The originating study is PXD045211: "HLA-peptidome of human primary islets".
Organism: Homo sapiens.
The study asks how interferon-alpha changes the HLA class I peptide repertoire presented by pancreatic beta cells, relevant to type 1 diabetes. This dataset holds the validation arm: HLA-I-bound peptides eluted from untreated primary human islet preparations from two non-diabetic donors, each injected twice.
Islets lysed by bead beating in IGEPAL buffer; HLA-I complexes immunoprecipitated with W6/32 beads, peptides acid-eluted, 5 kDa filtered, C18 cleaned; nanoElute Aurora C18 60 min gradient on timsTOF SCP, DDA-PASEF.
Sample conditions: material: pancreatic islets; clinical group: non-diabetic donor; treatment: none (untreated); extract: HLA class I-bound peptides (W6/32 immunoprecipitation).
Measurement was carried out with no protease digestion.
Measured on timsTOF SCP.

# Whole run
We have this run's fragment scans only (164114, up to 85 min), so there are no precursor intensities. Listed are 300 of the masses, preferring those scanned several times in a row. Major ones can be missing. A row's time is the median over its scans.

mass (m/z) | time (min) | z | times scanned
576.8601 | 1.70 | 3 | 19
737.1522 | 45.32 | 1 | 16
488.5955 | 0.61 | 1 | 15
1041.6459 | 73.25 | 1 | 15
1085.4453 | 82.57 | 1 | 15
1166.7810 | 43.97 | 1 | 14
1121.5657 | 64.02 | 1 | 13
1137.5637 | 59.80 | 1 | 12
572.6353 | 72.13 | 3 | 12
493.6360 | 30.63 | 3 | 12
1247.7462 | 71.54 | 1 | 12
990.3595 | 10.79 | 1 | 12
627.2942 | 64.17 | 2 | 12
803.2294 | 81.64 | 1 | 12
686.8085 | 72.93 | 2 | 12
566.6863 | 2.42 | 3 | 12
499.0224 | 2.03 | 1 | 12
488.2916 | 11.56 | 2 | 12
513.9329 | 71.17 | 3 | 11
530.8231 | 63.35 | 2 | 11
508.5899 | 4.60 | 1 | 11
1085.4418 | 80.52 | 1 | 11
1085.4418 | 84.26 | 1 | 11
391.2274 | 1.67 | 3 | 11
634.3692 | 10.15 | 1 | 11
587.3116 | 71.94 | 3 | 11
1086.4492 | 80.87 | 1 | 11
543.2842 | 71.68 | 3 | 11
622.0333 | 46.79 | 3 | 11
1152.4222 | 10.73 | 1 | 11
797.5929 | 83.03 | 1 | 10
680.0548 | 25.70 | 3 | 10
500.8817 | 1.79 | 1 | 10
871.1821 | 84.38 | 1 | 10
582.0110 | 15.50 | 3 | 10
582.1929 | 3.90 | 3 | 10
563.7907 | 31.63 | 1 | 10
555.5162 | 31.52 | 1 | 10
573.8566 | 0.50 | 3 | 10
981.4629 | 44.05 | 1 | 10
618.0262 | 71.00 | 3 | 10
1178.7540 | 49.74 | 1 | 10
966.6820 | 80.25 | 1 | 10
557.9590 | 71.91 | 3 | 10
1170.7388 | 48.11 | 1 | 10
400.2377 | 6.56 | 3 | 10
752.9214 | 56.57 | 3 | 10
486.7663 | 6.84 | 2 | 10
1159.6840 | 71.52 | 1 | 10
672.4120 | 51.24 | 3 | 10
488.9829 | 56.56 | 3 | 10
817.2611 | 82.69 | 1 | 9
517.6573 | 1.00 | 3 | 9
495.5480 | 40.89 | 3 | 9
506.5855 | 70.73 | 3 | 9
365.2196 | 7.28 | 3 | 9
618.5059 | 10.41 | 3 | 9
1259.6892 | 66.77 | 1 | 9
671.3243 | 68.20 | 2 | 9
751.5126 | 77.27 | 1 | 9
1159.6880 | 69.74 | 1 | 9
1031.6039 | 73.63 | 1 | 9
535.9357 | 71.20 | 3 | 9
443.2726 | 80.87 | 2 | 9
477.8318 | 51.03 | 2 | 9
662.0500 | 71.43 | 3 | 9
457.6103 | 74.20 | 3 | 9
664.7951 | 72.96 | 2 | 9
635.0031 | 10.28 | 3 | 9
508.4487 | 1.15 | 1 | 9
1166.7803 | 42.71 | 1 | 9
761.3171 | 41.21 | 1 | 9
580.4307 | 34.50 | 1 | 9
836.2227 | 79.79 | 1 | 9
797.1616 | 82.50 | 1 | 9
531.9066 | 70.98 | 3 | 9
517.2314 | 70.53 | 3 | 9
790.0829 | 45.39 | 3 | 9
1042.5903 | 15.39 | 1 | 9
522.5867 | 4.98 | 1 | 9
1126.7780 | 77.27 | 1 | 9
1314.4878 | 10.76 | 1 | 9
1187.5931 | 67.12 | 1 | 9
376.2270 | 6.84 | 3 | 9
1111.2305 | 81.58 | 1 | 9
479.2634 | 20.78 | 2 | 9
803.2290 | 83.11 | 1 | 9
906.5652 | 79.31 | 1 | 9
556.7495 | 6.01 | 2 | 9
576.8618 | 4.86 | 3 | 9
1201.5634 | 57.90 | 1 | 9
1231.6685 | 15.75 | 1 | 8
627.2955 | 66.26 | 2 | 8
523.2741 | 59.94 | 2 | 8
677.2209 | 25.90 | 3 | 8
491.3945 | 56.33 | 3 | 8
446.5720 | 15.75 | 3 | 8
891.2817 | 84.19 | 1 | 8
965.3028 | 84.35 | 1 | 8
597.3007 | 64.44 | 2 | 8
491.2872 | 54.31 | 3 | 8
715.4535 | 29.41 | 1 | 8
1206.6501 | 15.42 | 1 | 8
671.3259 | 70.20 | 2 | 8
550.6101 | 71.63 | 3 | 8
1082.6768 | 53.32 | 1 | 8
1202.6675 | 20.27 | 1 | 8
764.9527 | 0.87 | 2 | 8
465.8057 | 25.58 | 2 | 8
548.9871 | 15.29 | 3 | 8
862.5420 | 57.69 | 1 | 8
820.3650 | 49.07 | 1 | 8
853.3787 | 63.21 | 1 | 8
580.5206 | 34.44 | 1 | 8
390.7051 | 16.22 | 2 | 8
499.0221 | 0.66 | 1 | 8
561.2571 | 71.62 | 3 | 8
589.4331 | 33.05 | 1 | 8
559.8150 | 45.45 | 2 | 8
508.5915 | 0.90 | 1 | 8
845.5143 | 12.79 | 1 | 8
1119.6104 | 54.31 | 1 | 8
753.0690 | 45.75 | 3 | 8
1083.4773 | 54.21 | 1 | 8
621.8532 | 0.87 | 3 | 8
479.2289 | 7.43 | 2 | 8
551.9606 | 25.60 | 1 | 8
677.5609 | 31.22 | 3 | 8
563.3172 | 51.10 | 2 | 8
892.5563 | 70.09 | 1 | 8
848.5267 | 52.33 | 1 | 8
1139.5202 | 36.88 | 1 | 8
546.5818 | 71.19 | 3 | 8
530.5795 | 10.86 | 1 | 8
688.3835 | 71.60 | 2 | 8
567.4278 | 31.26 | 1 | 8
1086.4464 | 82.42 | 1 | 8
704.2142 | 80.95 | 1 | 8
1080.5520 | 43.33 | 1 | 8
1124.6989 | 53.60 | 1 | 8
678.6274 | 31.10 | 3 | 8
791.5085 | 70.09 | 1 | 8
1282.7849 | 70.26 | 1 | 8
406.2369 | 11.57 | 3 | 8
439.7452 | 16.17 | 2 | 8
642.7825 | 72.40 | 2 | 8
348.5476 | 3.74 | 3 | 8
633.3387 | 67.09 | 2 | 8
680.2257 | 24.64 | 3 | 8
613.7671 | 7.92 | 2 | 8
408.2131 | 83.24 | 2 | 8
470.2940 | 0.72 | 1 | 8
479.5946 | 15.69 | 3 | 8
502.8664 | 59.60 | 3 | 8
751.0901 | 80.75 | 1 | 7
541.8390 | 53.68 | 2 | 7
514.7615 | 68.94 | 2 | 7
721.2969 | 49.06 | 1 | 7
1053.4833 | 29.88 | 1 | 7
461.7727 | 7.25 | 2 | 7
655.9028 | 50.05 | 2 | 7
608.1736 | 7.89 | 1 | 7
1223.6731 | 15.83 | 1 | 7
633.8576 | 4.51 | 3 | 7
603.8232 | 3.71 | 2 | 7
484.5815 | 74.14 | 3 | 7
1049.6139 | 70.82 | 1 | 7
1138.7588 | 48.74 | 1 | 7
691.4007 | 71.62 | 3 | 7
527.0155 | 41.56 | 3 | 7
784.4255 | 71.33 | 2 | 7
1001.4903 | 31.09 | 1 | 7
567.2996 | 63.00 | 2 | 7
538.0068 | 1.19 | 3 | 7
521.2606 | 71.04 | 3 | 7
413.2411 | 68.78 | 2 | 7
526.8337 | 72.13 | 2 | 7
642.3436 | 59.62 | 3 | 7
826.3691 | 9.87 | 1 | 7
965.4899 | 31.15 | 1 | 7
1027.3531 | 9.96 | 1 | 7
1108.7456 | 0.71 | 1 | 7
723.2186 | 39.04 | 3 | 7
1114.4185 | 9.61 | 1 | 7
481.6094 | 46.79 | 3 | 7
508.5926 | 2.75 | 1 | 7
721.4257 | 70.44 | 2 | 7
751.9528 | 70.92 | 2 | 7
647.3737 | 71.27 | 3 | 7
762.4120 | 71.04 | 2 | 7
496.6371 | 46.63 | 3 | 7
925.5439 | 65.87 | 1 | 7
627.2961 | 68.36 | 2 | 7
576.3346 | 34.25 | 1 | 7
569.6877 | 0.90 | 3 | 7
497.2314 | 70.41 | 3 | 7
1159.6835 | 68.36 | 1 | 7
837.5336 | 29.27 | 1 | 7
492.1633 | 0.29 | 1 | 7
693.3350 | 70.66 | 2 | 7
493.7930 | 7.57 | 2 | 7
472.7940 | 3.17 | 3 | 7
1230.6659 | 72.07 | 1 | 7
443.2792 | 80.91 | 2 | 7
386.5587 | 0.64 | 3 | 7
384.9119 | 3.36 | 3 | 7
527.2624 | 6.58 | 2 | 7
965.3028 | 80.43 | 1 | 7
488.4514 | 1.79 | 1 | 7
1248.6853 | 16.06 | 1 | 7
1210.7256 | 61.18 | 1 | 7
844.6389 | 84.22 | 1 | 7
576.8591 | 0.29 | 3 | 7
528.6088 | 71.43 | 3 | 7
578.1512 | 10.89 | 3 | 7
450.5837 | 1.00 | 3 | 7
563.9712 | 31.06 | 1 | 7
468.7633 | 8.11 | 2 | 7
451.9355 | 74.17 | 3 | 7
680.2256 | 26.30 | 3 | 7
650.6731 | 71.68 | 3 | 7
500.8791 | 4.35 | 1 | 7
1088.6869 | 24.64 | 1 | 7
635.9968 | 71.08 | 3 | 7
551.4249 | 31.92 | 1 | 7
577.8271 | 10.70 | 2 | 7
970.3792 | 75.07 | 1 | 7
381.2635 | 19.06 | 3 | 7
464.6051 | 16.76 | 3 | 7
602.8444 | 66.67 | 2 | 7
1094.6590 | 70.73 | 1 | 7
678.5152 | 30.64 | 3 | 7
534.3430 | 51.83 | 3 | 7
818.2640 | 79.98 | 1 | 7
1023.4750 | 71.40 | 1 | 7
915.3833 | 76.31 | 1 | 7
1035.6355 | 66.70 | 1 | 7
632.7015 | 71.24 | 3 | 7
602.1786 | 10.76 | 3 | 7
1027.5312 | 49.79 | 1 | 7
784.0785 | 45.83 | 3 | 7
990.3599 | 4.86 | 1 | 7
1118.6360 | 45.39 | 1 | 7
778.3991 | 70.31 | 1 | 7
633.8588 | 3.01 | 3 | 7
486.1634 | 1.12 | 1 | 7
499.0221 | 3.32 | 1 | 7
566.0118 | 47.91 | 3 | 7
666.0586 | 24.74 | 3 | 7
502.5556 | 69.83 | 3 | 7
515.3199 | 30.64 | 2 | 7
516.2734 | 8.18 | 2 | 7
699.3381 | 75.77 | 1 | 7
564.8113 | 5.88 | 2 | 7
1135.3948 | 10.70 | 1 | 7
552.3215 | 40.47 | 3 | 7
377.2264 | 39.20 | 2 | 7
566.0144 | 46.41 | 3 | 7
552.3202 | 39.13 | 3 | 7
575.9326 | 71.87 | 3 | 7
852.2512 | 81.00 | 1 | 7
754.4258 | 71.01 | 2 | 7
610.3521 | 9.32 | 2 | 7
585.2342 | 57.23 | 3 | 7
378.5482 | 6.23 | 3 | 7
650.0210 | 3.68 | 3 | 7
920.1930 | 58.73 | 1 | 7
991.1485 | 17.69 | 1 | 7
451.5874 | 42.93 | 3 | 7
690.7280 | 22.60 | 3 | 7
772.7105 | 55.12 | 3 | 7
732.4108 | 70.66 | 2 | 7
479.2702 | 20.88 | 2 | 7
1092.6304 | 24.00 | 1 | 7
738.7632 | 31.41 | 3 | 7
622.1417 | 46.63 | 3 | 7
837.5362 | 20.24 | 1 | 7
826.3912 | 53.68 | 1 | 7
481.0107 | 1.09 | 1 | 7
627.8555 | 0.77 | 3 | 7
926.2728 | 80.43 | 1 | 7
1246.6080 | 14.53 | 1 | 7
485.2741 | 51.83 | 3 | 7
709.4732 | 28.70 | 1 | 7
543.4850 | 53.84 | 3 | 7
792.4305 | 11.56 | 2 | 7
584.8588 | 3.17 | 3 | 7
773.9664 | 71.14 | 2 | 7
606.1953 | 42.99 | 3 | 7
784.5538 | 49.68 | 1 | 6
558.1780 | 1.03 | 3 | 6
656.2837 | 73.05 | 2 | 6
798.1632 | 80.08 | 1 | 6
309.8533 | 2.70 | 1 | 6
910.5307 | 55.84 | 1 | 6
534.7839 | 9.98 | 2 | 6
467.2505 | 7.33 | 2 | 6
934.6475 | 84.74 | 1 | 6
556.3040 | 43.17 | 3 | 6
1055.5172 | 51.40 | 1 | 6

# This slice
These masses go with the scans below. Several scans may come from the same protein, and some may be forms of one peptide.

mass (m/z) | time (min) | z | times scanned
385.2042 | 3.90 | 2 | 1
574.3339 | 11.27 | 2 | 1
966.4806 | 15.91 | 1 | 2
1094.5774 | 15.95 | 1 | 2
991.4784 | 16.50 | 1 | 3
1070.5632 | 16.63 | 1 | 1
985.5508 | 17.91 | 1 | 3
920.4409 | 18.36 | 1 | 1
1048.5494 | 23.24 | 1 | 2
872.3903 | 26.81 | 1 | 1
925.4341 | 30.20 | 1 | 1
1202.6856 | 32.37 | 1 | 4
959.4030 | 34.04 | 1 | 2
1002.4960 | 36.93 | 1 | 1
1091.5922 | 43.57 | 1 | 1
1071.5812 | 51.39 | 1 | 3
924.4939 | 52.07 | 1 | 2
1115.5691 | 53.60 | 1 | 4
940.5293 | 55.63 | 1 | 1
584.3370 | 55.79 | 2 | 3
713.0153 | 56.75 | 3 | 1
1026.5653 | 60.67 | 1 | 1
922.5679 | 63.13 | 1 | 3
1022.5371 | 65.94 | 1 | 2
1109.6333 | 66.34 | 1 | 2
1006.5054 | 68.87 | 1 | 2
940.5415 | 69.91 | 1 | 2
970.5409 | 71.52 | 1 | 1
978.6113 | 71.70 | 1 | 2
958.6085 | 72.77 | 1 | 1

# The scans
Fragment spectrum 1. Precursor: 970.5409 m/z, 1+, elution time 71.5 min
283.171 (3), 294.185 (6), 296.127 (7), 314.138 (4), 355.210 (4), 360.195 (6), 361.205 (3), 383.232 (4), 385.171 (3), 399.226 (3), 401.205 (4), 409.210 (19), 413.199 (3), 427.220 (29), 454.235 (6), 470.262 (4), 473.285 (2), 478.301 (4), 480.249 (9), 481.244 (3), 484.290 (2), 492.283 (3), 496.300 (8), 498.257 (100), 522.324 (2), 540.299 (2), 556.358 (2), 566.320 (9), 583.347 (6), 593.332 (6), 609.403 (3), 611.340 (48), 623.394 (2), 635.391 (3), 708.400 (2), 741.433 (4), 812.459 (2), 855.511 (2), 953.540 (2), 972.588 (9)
Suggested sequence: DPTLAIPMI
Confidence: firm, 99%
Also possible: none
Identified fragments: 314.14 = b3, 360.20 = y3, 361.21 = y3 13C, 383.23 = PTLA internal, 399.23 = a4, 409.21 = b4-H2O, 427.22 = b4, 470.26 = a5, 473.29 = y4, 480.25 = b5-H2O, 481.24 = b5-H2O 13C, 498.26 = b5, 583.35 = a6, 593.33 = b6-H2O, 611.34 = b6, 708.40 = b7, 855.51 = y8

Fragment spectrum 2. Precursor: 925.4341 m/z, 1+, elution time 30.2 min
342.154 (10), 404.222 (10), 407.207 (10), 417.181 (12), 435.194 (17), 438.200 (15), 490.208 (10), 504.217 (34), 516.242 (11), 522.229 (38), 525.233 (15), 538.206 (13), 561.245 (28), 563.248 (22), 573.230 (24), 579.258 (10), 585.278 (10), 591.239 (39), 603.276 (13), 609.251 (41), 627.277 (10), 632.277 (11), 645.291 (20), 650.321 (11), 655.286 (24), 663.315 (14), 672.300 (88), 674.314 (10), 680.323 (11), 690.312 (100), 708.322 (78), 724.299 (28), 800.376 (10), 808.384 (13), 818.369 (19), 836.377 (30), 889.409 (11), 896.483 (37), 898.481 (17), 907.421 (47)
Suggested sequence: GETFSSVQA
Confidence: firm, 99%
Also possible: none
Identified fragments: 404.22 = y4, 417.18 = b4-H2O, 435.19 = b4, 504.22 = b5-H2O, 522.23 = b5, 591.24 = b6-H2O, 609.25 = b6, 680.32 = a7, 690.31 = b7-H2O, 708.32 = b7, 808.38 = a8, 818.37 = b8-H2O, 836.38 = b8, 907.42 = prec-H2O

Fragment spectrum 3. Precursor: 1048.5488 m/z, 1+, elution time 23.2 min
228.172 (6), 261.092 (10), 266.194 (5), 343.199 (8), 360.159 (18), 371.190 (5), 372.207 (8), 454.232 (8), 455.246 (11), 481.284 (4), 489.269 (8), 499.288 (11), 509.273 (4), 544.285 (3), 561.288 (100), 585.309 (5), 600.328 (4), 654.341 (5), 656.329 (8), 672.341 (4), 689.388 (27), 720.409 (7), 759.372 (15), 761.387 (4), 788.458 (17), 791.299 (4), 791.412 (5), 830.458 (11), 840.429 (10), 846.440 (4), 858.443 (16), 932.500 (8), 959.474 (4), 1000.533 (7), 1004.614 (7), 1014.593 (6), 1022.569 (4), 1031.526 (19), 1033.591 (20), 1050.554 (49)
Suggested sequence: MEVKPSSVTA
Confidence: firm, 99%
Also possible: none
Identified fragments: 228.17 = VK internal, 261.09 = b2, 360.16 = b3, 371.19 = PSSV internal, 561.29 = y6, 585.31 = b5, 654.34 = b6-H2O, 672.34 = b6, 689.39 = y7, 759.37 = b7, 788.46 = y8, 830.46 = a8, 840.43 = b8-H2O, 858.44 = b8, 959.47 = b9, 1031.53 = prec-NH3

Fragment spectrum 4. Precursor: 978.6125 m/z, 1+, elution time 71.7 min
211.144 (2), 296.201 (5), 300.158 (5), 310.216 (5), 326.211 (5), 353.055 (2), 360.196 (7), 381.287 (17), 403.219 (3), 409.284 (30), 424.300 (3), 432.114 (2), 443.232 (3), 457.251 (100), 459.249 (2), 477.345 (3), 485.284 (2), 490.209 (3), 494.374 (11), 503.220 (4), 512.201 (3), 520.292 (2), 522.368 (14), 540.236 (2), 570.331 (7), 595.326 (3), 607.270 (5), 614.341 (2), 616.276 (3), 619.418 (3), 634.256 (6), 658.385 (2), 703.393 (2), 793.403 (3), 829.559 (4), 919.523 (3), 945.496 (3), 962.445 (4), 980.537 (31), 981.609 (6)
Suggested sequence: LPVVLPPIM
Confidence: firm, 99%
Also possible: none
Identified fragments: 211.14 = b2, 296.20 = PVV internal, 310.22 = b3, 360.20 = y3, 381.29 = a4, 409.28 = b4, 457.25 = y4, 494.37 = a5, 522.37 = b5, 570.33 = y5, 619.42 = b6, 829.56 = b8

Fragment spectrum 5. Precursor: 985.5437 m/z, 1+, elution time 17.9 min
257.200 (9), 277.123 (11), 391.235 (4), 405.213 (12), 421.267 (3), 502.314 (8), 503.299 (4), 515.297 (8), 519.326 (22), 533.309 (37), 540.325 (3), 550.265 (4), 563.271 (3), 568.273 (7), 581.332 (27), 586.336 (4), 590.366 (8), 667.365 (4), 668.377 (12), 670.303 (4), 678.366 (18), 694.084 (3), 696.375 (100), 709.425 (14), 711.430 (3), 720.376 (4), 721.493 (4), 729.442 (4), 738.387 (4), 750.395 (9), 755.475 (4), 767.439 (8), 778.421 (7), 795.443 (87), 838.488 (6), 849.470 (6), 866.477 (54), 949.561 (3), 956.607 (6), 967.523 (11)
Suggested sequence: FEKKYVAT
Confidence: firm, 99%
Also possible: none
Identified fragments: 257.20 = KK internal, 277.12 = b2, 391.24 = KYV internal, 405.21 = b3, 515.30 = b4-H2O, 519.33 = KKYV internal, 533.31 = b4, 581.33 = y5, 668.38 = a5, 678.37 = b5-H2O, 696.38 = b5, 709.43 = y6, 767.44 = a6, 778.42 = b6-NH3, 795.44 = b6, 838.49 = a7, 866.48 = b7, 967.52 = prec-H2O

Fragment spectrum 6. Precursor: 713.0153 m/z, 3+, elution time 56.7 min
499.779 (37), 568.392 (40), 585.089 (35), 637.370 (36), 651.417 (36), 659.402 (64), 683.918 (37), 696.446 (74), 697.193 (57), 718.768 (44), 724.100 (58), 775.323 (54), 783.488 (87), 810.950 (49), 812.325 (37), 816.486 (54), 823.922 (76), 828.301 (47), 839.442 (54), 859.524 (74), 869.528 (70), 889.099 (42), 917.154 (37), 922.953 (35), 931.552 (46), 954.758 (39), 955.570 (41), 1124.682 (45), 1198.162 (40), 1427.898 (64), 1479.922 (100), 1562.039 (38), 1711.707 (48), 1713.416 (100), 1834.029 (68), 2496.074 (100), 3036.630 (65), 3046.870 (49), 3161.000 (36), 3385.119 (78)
Suggested sequence: no reliable match

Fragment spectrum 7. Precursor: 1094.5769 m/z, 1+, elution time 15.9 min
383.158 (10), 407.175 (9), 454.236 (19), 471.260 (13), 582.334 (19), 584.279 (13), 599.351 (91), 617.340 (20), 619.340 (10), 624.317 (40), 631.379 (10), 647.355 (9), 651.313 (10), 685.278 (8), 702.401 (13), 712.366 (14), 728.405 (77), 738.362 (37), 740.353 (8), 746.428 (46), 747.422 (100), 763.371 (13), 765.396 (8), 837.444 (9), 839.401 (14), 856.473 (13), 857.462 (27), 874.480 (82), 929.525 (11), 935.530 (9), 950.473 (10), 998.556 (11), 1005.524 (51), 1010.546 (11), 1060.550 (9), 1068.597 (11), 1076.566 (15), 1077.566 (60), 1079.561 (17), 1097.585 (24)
Suggested sequence: KEVNKFQMA
Confidence: firm, 99%
Also possible: none
Identified fragments: 407.18 = FQM internal, 454.24 = b4-NH3, 471.26 = b4, 582.33 = b5-NH3, 599.35 = b5, 624.32 = y5, 728.41 = b6-H2O, 738.36 = y6, 746.43 = b6, 837.44 = y7, 856.47 = b7-H2O, 857.46 = b7-NH3, 874.48 = b7, 1005.52 = b8, 1076.57 = prec-H2O, 1077.57 = prec-NH3

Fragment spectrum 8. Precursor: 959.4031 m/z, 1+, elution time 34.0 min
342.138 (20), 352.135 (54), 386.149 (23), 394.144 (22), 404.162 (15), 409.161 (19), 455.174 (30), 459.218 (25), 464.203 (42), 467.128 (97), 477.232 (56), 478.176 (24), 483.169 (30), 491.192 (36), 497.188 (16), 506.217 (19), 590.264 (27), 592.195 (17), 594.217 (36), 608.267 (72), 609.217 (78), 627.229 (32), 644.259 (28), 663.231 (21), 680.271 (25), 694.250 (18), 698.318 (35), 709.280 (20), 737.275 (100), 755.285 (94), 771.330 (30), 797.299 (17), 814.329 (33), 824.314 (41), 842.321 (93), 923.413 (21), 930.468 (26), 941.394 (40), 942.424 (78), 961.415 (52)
Suggested sequence: MGYMGSQSV
Confidence: firm, 99%
Also possible: none
Identified fragments: 352.14 = b3, 404.16 = MGSQ internal, 409.16 = GYMG internal, 455.17 = a4, 459.22 = y5-H2O, 477.23 = y5, 483.17 = b4, 590.26 = y6-H2O, 608.27 = y6, 609.22 = b6-H2O, 627.23 = b6, 737.28 = b7-H2O, 755.29 = b7, 771.33 = y7, 814.33 = a8, 824.31 = b8-H2O, 842.32 = b8, 941.39 = prec-H2O

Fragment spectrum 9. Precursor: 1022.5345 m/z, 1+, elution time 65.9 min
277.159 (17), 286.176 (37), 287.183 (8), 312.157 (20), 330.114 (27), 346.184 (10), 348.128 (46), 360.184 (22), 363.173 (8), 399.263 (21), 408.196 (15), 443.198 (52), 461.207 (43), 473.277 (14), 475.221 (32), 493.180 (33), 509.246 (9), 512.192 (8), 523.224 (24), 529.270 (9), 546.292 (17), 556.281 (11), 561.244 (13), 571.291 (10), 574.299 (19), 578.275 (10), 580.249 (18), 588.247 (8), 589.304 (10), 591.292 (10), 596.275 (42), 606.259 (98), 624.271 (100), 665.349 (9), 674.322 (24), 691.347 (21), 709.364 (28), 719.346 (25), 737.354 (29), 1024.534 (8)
Suggested sequence: YIMDTLPGL
Confidence: firm, 99%
Also possible: none
Identified fragments: 277.16 = b2, 286.18 = y3, 287.18 = y3 13C, 330.11 = MDT-H2O internal, 348.13 = MDT internal, 399.26 = y4, 408.20 = b3, 461.21 = IMDT internal, 523.22 = b4, 596.28 = a5, 606.26 = b5-H2O, 624.27 = b5, 709.36 = a6, 719.35 = b6-H2O, 737.35 = b6

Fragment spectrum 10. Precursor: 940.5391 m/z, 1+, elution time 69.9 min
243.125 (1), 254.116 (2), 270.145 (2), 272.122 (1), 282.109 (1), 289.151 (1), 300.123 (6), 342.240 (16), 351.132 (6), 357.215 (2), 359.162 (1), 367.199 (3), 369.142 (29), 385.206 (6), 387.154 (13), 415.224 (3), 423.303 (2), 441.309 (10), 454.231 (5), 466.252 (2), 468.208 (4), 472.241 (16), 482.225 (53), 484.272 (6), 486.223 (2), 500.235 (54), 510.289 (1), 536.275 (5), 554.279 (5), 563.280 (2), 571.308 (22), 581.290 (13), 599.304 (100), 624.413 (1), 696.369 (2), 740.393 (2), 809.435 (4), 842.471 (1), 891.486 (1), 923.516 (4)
Suggested sequence: DPSSIVPLI
Confidence: firm, 99%
Also possible: none
Identified fragments: 272.12 = a3, 300.12 = b3, 342.24 = y3, 359.16 = a4, 369.14 = b4-H2O, 385.21 = PSSI internal, 387.15 = b4, 423.30 = y4-H2O, 441.31 = y4, 472.24 = a5, 482.23 = b5-H2O, 484.27 = PSSIV internal, 500.24 = b5, 571.31 = a6, 581.29 = b6-H2O, 599.30 = b6, 696.37 = b7, 809.44 = b8, 923.52 = prec-NH3

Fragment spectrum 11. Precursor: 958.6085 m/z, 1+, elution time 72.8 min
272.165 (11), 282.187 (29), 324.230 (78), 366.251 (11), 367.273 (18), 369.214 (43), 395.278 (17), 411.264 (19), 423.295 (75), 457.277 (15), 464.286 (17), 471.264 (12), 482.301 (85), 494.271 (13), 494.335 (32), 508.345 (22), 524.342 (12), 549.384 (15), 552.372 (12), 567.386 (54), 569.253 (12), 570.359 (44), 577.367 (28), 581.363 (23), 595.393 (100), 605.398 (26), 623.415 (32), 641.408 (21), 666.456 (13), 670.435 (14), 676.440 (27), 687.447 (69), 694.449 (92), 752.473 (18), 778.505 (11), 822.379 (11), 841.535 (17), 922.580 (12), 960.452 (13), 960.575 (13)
Suggested sequence: SLAPIIVFV
Confidence: firm, 99%
Also possible: none
Identified fragments: 272.17 = b3, 282.19 = LAP internal, 324.23 = PII internal, 369.21 = b4, 423.30 = PIIV internal, 464.29 = b5-H2O, 482.30 = b5, 567.39 = a6, 577.37 = b6-H2O, 595.39 = b6, 666.46 = a7, 676.44 = b7-H2O, 687.45 = y6, 694.45 = b7, 841.54 = b8

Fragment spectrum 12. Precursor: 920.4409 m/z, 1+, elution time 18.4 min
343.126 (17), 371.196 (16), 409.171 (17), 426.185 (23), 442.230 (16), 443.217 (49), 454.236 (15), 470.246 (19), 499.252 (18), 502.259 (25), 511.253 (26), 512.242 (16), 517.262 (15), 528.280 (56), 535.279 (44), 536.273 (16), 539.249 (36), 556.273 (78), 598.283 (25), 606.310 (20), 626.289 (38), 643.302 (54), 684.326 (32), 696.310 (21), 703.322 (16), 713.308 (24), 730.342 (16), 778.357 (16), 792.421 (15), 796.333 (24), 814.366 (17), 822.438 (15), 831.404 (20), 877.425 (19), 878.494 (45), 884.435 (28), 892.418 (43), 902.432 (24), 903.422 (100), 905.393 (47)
Suggested sequence: AENAGLSSTA
Confidence: firm, 98%
Also possible: none
Identified fragments: 517.26 = y6-H2O, 528.28 = a6, 535.28 = y6, 536.27 = y6 13C, 539.25 = b6-NH3, 556.27 = b6, 606.31 = y7, 626.29 = b7-NH3, 643.30 = b7, 703.32 = y8-NH3, 713.31 = b8-NH3, 730.34 = b8, 814.37 = b9-NH3, 831.40 = b9, 902.43 = prec-H2O, 903.42 = prec-NH3

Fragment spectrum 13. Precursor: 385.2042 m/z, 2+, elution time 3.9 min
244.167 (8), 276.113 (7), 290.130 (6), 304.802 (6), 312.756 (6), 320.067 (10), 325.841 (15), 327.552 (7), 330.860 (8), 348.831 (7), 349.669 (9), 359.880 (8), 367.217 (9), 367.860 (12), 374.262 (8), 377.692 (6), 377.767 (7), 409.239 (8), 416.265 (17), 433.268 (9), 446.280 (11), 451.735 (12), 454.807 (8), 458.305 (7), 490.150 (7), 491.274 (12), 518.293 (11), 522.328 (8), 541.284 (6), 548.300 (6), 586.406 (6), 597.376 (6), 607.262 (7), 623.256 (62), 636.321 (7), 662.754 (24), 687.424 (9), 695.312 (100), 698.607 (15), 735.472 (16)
Suggested sequence: no reliable match

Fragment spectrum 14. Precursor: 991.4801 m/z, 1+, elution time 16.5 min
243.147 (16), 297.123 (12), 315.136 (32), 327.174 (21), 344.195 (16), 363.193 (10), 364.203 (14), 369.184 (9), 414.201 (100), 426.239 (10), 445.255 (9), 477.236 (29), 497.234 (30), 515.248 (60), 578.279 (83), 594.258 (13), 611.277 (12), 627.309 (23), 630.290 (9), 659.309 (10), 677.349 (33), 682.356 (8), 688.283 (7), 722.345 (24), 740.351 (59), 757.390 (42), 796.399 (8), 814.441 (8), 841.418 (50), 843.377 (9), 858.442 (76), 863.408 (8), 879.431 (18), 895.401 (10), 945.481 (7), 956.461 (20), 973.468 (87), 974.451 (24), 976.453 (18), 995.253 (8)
Suggested sequence: (+42.01)-ASNVTNKTD
Confidence: firm, 99%
Also possible: none
Identified fragments: 243.15 = NK internal, 315.14 = b3, 344.20 = TNK internal, 363.19 = y3, 414.20 = b4, 477.24 = y4, 497.23 = b5-H2O, 515.25 = b5, 578.28 = y5, 611.28 = b6-H2O, 677.35 = y6, 740.35 = b7-NH3, 757.39 = b7, 841.42 = b8-NH3, 858.44 = b8, 973.47 = prec-H2O, 974.45 = prec-NH3

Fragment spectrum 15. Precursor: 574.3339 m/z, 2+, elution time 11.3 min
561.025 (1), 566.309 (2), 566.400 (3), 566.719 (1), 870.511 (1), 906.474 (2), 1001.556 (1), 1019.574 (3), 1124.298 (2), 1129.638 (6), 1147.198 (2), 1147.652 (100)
Suggested sequence: KLQDGSIKMK
Confidence: good, 90%
Also possible: none
Identified fragments: 870.51 = b8, 906.47 = y8, 1001.56 = b9, 1019.57 = y9, 1147.65 = prec

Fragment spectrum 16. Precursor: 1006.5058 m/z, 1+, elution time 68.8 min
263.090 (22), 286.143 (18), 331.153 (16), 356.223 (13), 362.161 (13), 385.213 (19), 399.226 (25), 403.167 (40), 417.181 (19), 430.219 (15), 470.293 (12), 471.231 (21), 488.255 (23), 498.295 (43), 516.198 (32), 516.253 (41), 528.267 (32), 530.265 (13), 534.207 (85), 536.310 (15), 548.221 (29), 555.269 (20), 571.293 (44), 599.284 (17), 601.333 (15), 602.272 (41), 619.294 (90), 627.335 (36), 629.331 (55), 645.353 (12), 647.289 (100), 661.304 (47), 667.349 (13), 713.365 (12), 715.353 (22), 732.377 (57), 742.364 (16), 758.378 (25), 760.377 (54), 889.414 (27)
Suggested sequence: MMVGDLLEV
Confidence: firm, 99%
Also possible: none
Identified fragments: 263.09 = b2, 286.14 = GDL internal, 356.22 = LLE internal, 362.16 = b3, 385.21 = VGDL internal, 399.23 = GDLL internal, 403.17 = MVGD internal, 516.20 = b5-H2O, 534.21 = b5, 619.29 = a6, 627.34 = y6-H2O, 645.35 = y6, 647.29 = b6, 732.38 = a7, 742.36 = b7-H2O, 760.38 = b7, 889.41 = b8

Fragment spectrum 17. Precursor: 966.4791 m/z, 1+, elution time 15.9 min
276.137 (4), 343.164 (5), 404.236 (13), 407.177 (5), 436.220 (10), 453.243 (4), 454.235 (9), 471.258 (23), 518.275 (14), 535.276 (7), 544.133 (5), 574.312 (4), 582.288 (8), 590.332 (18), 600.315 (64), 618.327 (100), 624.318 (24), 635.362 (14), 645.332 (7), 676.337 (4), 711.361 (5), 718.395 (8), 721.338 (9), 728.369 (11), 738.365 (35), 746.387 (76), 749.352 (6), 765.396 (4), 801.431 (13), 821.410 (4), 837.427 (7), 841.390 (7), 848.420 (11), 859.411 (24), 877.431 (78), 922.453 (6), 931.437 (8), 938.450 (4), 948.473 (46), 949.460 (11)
Compared with scan 7, this peptide measures about 128.10 Da lighter. Recurring here: scan 7's y5, y6 and y7. Moved by the same mass: that scan's b4 to 343.16 (b3 here), b5 to 471.26 (b4 here), b6 to 618.33 (b5 here), b7 to 746.39 (b6 here), b8 to 877.43 (b7 here).
Suggested sequence: EVNKFQMA
Confidence: firm, 99%
Also possible: none
Identified fragments: 276.14 = FQ internal, 343.16 = b3, 404.24 = KFQ internal, 407.18 = FQM internal, 453.24 = b4-H2O, 454.24 = b4-NH3, 471.26 = b4, 518.28 = NKFQ internal, 535.28 = KFQM internal, 590.33 = a5, 600.32 = b5-H2O, 618.33 = b5, 624.32 = y5, 718.40 = a6, 721.34 = y6-NH3, 728.37 = b6-H2O, 738.37 = y6, 746.39 = b6, 837.43 = y7, 859.41 = b7-H2O, 877.43 = b7, 948.47 = prec-H2O, 949.46 = prec-NH3

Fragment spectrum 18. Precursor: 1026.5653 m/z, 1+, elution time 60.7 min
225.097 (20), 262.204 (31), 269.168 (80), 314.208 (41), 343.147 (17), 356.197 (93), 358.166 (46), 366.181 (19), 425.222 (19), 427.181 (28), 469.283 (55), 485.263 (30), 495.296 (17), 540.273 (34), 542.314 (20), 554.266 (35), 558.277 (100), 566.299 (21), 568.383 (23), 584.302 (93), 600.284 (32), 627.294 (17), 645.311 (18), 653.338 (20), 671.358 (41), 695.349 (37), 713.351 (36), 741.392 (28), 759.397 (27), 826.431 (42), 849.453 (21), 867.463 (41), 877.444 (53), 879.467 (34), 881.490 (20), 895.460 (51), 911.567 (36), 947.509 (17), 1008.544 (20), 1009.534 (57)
Suggested sequence: SLLEDLSHI
Confidence: firm, 98%
Also possible: none
Identified fragments: 225.10 = SH internal, 269.17 = y2, 314.21 = b3, 356.20 = y3, 358.17 = LED internal, 469.28 = y4, 540.27 = b5-H2O, 558.28 = b5, 566.30 = y5-H2O, 584.30 = y5, 653.34 = b6-H2O, 671.36 = b6, 695.35 = y6-H2O, 713.35 = y6, 826.43 = y7, 867.46 = a8, 877.44 = b8-H2O, 895.46 = b8, 1008.54 = prec-H2O, 1009.53 = prec-NH3

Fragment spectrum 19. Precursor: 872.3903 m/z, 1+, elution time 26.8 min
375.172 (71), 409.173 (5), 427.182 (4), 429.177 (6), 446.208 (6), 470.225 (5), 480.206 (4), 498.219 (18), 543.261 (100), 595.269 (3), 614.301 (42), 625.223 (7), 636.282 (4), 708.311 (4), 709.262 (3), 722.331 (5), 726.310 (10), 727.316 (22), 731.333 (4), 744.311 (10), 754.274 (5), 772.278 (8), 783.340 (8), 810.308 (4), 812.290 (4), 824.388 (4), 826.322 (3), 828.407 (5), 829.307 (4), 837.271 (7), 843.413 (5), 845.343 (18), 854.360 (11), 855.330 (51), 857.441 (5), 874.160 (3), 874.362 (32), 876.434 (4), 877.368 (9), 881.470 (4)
Suggested sequence: EEAPAPMGA
Confidence: firm, 99%
Also possible: none
Identified fragments: 375.17 = y4, 409.17 = b4-H2O, 427.18 = b4, 446.21 = y5, 470.23 = a5, 480.21 = b5-H2O, 498.22 = b5, 543.26 = y6, 595.27 = b6, 614.30 = y7, 708.31 = b7-H2O, 726.31 = b7, 783.34 = b8, 854.36 = prec-H2O

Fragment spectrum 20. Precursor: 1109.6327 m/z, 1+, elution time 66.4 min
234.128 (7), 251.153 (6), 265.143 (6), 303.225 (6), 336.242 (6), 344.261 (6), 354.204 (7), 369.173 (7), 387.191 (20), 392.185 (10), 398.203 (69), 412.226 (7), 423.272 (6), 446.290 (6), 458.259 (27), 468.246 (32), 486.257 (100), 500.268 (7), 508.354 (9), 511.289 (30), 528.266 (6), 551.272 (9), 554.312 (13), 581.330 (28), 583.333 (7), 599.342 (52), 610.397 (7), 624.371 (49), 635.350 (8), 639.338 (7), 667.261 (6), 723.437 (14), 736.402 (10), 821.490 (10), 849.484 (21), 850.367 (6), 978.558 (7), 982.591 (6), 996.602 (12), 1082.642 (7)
Suggested sequence: SLADVIIHEI
Confidence: firm, 99%
Also possible: none
Identified fragments: 251.15 = IH internal, 387.19 = b4, 398.20 = y3, 458.26 = a5, 468.25 = b5-H2O, 486.26 = b5, 511.29 = y4, 581.33 = b6-H2O, 599.34 = b6, 624.37 = y5, 723.44 = y6, 821.49 = a8, 849.48 = b8

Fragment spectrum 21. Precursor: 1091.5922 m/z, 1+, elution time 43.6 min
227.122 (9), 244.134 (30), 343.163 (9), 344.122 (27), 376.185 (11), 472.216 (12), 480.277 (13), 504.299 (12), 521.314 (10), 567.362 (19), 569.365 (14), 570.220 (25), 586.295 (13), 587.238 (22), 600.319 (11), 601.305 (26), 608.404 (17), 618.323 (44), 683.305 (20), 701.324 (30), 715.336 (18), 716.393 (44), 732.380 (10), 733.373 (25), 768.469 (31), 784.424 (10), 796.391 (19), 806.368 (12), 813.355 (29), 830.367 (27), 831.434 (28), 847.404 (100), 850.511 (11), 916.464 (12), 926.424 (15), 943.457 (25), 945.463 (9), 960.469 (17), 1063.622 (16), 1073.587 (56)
Suggested sequence: FLDKNNDLL
Confidence: fair, 80%
Also possible: FIDKNNDLL (speculative, 20%)
The I/L forms fit the peaks equally well.
Identified fragments (first sequence): 244.13 = DK internal, 343.16 = NDL internal, 344.12 = NND internal, 376.19 = b3, 472.22 = DKNN internal, 504.30 = b4, 600.32 = b5-H2O, 601.31 = b5-NH3, 618.32 = b5, 715.34 = b6-NH3, 716.39 = y6, 732.38 = b6, 830.37 = b7-NH3, 831.43 = y7, 847.40 = b7, 943.46 = b8-NH3, 960.47 = b8, 1073.59 = prec-H2O

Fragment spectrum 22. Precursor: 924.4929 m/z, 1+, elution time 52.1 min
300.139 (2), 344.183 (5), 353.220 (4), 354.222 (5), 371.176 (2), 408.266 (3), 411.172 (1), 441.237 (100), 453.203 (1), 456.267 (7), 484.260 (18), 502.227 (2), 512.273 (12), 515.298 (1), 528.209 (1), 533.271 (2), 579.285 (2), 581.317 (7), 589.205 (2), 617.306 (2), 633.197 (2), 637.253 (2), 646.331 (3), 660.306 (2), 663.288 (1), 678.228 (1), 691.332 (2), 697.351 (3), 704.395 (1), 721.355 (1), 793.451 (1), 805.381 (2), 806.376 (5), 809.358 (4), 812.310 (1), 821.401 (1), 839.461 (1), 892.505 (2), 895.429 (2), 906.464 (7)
Suggested sequence: MPALAPPEV
Confidence: firm, 99%
Also possible: none
Identified fragments: 300.14 = b3, 344.18 = y3, 353.22 = PALA internal, 441.24 = y4, 456.27 = a5, 484.26 = b5, 512.27 = y5, 581.32 = b6, 793.45 = y8

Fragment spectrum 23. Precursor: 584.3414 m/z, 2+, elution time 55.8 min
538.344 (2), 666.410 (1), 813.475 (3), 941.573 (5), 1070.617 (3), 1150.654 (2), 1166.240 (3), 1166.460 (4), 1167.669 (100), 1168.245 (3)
Suggested sequence: PEKFQHILR
Confidence: good, 90%
Also possible: none
Identified fragments: 538.34 = y4, 666.41 = y5, 813.48 = y6, 941.57 = y7, 1070.62 = y8, 1167.67 = prec

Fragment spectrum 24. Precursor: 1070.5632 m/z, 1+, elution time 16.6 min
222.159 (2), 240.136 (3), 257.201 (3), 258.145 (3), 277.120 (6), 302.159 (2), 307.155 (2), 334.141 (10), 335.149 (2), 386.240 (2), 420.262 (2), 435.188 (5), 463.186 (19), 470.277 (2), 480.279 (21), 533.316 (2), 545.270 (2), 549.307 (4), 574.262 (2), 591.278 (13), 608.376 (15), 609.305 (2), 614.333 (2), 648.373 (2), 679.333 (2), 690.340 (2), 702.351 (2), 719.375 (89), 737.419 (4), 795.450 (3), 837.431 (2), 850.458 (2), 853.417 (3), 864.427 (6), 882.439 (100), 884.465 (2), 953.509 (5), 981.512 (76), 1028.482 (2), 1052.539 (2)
Suggested sequence: GEFEKKYVA
Confidence: firm, 99%
Also possible: none
Identified fragments: 240.14 = EK-H2O internal, 257.20 = KK internal, 258.15 = EK internal, 277.12 = EF internal, 334.14 = b3, 335.15 = b3 13C, 386.24 = EKK internal, 420.26 = KKY internal, 435.19 = a4, 463.19 = b4, 480.28 = y4, 533.32 = FEKK internal, 549.31 = EKKY internal, 574.26 = b5-NH3, 591.28 = b5, 608.38 = y5, 702.35 = b6-NH3, 719.38 = b6, 737.42 = y6, 864.43 = b7-H2O, 882.44 = b7, 953.51 = a8, 981.51 = b8, 1052.54 = prec-H2O

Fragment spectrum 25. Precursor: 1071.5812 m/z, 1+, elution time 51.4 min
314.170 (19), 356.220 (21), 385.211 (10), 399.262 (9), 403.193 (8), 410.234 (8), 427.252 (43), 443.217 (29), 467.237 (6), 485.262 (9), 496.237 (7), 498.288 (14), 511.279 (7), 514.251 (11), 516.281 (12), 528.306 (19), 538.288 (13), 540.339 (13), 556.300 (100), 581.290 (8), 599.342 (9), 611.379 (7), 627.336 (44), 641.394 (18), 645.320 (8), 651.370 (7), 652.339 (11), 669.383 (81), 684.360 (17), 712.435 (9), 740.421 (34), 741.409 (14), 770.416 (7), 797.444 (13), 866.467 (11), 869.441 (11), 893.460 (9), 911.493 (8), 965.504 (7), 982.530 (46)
Suggested sequence: AEILELAGNAA
Confidence: firm, 99%
Also possible: none
Identified fragments: 314.17 = b3, 356.22 = EIL internal, 399.26 = a4, 403.19 = y5, 427.25 = b4, 485.26 = EILE internal, 516.28 = y6, 528.31 = a5, 538.29 = b5-H2O, 556.30 = b5, 641.39 = a6, 645.32 = y7, 651.37 = b6-H2O, 669.38 = b6, 712.44 = a7, 740.42 = b7, 797.44 = b8, 893.46 = b9-H2O, 911.49 = b9, 965.50 = b10-NH3, 982.53 = b10

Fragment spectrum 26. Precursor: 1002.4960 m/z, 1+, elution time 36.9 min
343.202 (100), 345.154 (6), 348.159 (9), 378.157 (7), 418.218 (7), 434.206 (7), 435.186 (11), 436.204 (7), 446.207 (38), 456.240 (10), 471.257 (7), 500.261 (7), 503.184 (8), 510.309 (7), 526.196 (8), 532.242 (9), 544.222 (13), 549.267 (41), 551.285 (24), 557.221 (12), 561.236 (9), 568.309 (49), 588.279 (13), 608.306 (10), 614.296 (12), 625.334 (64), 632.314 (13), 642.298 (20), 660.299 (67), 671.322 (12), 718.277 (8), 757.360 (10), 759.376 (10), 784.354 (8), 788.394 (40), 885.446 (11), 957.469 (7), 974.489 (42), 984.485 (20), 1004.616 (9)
Suggested sequence: DVYGPQPQV
Confidence: firm, 99%
Also possible: none
Identified fragments: 343.20 = y3, 435.19 = b4, 446.21 = YGPQ internal, 471.26 = y4, 532.24 = b5, 551.29 = y5-NH3, 568.31 = y5, 608.31 = y6-NH3, 625.33 = y6, 632.31 = a6, 642.30 = b6-H2O, 660.30 = b6, 757.36 = b7, 788.39 = y7, 984.49 = prec-H2O

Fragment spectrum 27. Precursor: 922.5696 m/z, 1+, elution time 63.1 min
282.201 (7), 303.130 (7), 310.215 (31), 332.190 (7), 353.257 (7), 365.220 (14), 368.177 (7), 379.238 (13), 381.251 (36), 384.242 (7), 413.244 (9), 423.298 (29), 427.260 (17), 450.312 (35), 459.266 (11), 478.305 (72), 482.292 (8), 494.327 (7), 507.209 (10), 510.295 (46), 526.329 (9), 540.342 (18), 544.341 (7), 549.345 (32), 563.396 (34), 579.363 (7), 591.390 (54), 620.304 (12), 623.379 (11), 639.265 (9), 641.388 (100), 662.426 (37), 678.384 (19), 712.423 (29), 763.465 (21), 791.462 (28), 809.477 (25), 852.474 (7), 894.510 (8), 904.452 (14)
Suggested sequence: LPAPVLAEI
Confidence: firm, 99%
Also possible: none
Identified fragments: 310.22 = PVL internal, 332.19 = y3, 365.22 = PAPV internal, 379.24 = b4, 381.25 = APVL internal, 413.24 = VLAE internal, 427.26 = y4-H2O, 450.31 = a5, 478.31 = b5, 510.30 = PVLAE internal, 526.33 = y5-H2O, 544.34 = y5, 549.35 = PAPVLA internal, 563.40 = a6, 591.39 = b6, 623.38 = y6-H2O, 641.39 = y6, 662.43 = b7, 712.42 = y7, 763.47 = a8, 791.46 = b8, 809.48 = y8

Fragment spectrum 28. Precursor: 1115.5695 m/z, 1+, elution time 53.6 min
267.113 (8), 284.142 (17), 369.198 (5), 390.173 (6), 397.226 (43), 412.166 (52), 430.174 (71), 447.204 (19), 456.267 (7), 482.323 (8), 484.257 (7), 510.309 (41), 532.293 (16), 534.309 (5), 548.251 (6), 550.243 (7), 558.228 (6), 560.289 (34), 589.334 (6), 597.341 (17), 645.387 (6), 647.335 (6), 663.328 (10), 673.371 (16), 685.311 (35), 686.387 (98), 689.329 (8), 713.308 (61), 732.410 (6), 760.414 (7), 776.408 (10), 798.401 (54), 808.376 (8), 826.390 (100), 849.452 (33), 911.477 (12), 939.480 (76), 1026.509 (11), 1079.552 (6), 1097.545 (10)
Suggested sequence: HEYPWILSA
Confidence: firm, 99%
Also possible: none
Identified fragments: 267.11 = b2, 284.14 = PW internal, 390.17 = EYP internal, 397.23 = PWI internal, 430.17 = b3, 447.20 = YPW internal, 510.31 = PWIL internal, 560.29 = YPWI internal, 589.33 = y5, 597.34 = PWILS internal, 685.31 = a5, 686.39 = y6, 713.31 = b5, 798.40 = a6, 808.38 = b6-H2O, 826.39 = b6, 849.45 = y7, 911.48 = a7, 939.48 = b7, 1026.51 = b8, 1097.55 = prec-H2O

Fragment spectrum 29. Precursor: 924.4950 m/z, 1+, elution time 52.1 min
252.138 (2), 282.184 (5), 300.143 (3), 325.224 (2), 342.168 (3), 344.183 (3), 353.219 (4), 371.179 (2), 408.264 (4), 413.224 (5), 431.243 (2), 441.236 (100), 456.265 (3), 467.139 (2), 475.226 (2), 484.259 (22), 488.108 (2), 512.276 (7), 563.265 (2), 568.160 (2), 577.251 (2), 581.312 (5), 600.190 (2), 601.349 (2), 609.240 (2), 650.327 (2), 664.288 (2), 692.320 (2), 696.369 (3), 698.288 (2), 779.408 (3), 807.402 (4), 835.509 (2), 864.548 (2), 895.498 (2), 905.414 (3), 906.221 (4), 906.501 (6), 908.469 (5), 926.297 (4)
Same precursor as scan 22 and at about the same time. Shared peaks include that scan's b3, b5, b6, y3, y4 and y5.
Suggested sequence: MPALAPPEV
Confidence: firm, 99%
Also possible: none
Identified fragments: 282.18 = PAL internal, 300.14 = b3, 344.18 = y3, 353.22 = PALA internal, 413.22 = b4, 441.24 = y4, 456.27 = a5, 484.26 = b5, 512.28 = y5, 581.31 = b6, 779.41 = a8, 807.40 = b8

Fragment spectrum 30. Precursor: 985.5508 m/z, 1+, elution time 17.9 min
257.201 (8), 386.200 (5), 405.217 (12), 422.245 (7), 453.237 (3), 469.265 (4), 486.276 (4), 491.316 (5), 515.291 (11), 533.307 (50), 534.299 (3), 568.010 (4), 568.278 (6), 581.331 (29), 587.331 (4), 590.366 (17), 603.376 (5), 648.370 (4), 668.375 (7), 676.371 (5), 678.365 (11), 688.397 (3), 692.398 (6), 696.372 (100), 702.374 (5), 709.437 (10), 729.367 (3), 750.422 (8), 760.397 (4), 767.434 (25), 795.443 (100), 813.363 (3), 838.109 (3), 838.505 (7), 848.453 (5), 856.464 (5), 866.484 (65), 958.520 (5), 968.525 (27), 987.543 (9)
The same precursor as scan 5 and at about the same time. Recurring here: that scan's b3, b4, b5, b6, b7, y5 and y6.
Suggested sequence: FEKKYVAT
Confidence: firm, 99%
Also possible: none
Identified fragments: 257.20 = KK internal, 405.22 = b3, 453.24 = y4, 515.29 = b4-H2O, 533.31 = b4, 581.33 = y5, 668.38 = a5, 678.37 = b5-H2O, 692.40 = y6-NH3, 696.37 = b5, 709.44 = y6, 795.44 = b6, 848.45 = b7-H2O, 866.48 = b7, 968.53 = prec-NH3

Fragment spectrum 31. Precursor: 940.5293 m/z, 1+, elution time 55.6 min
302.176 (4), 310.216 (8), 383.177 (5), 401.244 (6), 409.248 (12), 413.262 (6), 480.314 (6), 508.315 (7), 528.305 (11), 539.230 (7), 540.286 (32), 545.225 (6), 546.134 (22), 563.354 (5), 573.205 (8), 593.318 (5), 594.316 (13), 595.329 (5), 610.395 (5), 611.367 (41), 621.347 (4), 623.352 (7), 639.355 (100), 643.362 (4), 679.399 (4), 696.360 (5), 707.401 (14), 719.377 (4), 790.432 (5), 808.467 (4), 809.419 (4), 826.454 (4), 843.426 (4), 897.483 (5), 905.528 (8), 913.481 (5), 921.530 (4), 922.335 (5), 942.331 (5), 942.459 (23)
Suggested sequence: MPTPLVPSV
Confidence: good, 90%
Also possible: none
Identified fragments: 302.18 = y3, 310.22 = PLV internal, 401.24 = y4, 409.25 = PTPL internal, 508.32 = PTPLV internal, 540.29 = b5, 611.37 = y6, 621.35 = b6-H2O, 639.36 = b6

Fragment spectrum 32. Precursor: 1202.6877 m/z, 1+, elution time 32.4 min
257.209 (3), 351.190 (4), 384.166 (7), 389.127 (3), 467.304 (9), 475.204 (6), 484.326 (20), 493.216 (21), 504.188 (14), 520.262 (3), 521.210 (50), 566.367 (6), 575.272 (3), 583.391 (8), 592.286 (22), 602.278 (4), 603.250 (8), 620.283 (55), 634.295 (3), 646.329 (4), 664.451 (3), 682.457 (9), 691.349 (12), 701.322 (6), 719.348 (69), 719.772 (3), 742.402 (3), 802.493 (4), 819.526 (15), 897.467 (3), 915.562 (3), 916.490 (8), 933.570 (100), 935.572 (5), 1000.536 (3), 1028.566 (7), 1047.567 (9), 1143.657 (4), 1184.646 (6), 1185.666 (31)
Suggested sequence: PGDNHVVPVLR
Confidence: firm, 99%
Also possible: none
Identified fragments: 384.17 = b4, 484.33 = y4, 493.22 = a5, 504.19 = b5-NH3, 521.21 = b5, 566.37 = y5-NH3, 583.39 = y5, 592.29 = a6, 602.28 = b6-H2O, 603.25 = b6-NH3, 620.28 = b6, 682.46 = y6, 691.35 = a7, 701.32 = b7-H2O, 719.35 = b7, 802.49 = y7-NH3, 819.53 = y7, 897.47 = b9-H2O, 933.57 = y8, 1028.57 = b10, 1184.65 = prec-H2O, 1185.67 = prec-NH3

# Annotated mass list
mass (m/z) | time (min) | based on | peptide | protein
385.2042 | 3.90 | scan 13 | unknown | -
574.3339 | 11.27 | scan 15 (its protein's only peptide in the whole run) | KLQDGSIKMK | PCMT1 (rests on one peptide)
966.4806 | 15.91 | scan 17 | EVNKFQMA | SRP14
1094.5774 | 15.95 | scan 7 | KEVNKFQMA | SRP14
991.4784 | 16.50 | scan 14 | (+42.01)-ASNVTNKTD | HNRNPC
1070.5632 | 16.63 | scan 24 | GEFEKKYVA | RAN
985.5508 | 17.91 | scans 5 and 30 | FEKKYVAT | RAN
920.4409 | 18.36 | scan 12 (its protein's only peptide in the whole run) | AENAGLSSTA | JUNB (rests on one peptide)
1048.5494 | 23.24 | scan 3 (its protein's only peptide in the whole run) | MEVKPSSVTA | BTG3 (rests on one peptide)
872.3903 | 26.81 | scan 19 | EEAPAPMGA | FBLIM1
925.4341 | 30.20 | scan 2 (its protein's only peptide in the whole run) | GETFSSVQA | RFC1 (rests on one peptide)
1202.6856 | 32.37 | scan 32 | PGDNHVVPVLR | MVP
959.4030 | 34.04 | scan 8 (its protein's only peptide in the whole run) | MGYMGSQSV | HGS (rests on one peptide)
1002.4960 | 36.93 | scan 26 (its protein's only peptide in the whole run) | DVYGPQPQV | CTNND1 (rests on one peptide)
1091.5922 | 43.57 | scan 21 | FLDKNNDLL (I or L uncertain) | MYO1C (or a close relative)
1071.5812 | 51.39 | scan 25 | AEILELAGNAA | H2AC4 (or a close relative)
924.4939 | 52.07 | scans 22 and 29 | MPALAPPEV | RAN
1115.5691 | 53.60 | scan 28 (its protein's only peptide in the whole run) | HEYPWILSA | COPA (rests on one peptide)
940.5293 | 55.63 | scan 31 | MPTPLVPSV | ITSN2
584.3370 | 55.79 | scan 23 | PEKFQHILR | RPS18
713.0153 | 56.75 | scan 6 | unknown | -
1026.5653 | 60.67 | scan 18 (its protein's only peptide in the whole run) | SLLEDLSHI | SERTAD1 (rests on one peptide)
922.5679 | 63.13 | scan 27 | LPAPVLAEI | ITSN2
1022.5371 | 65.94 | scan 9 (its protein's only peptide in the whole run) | YIMDTLPGL | F8 (rests on one peptide)
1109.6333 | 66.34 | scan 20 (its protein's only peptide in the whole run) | SLADVIIHEI | RNPEP (rests on one peptide)
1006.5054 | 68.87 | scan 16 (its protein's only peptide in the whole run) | MMVGDLLEV | KDM5A (rests on one peptide)
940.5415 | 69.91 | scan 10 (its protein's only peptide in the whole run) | DPSSIVPLI | UBA3 (rests on one peptide)
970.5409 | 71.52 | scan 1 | DPTLAIPMI | GPKOW
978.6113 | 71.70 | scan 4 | LPVVLPPIM | ITSN2
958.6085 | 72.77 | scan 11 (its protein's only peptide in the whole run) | SLAPIIVFV | CACNB3 (rests on one peptide)

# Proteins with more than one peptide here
- Scans 4, 27 and 31: 3 peptides of Intersectin-2 (ITSN2, Q9NZM3). These scans cover residues 54-62, 95-103 and 154-162 of its 1697 residues.
- Scans 5, 22, 24, 29 and 30: 3 peptides of GTP-binding nuclear protein Ran (RAN, P62826). These scans cover residues 33-42 and 179-187 of its 216 residues.
- Scans 7 and 17: 2 peptides of Signal recognition particle 14 kDa protein (SRP14, P37108). These scans cover residues 74-82 of its 136 residues.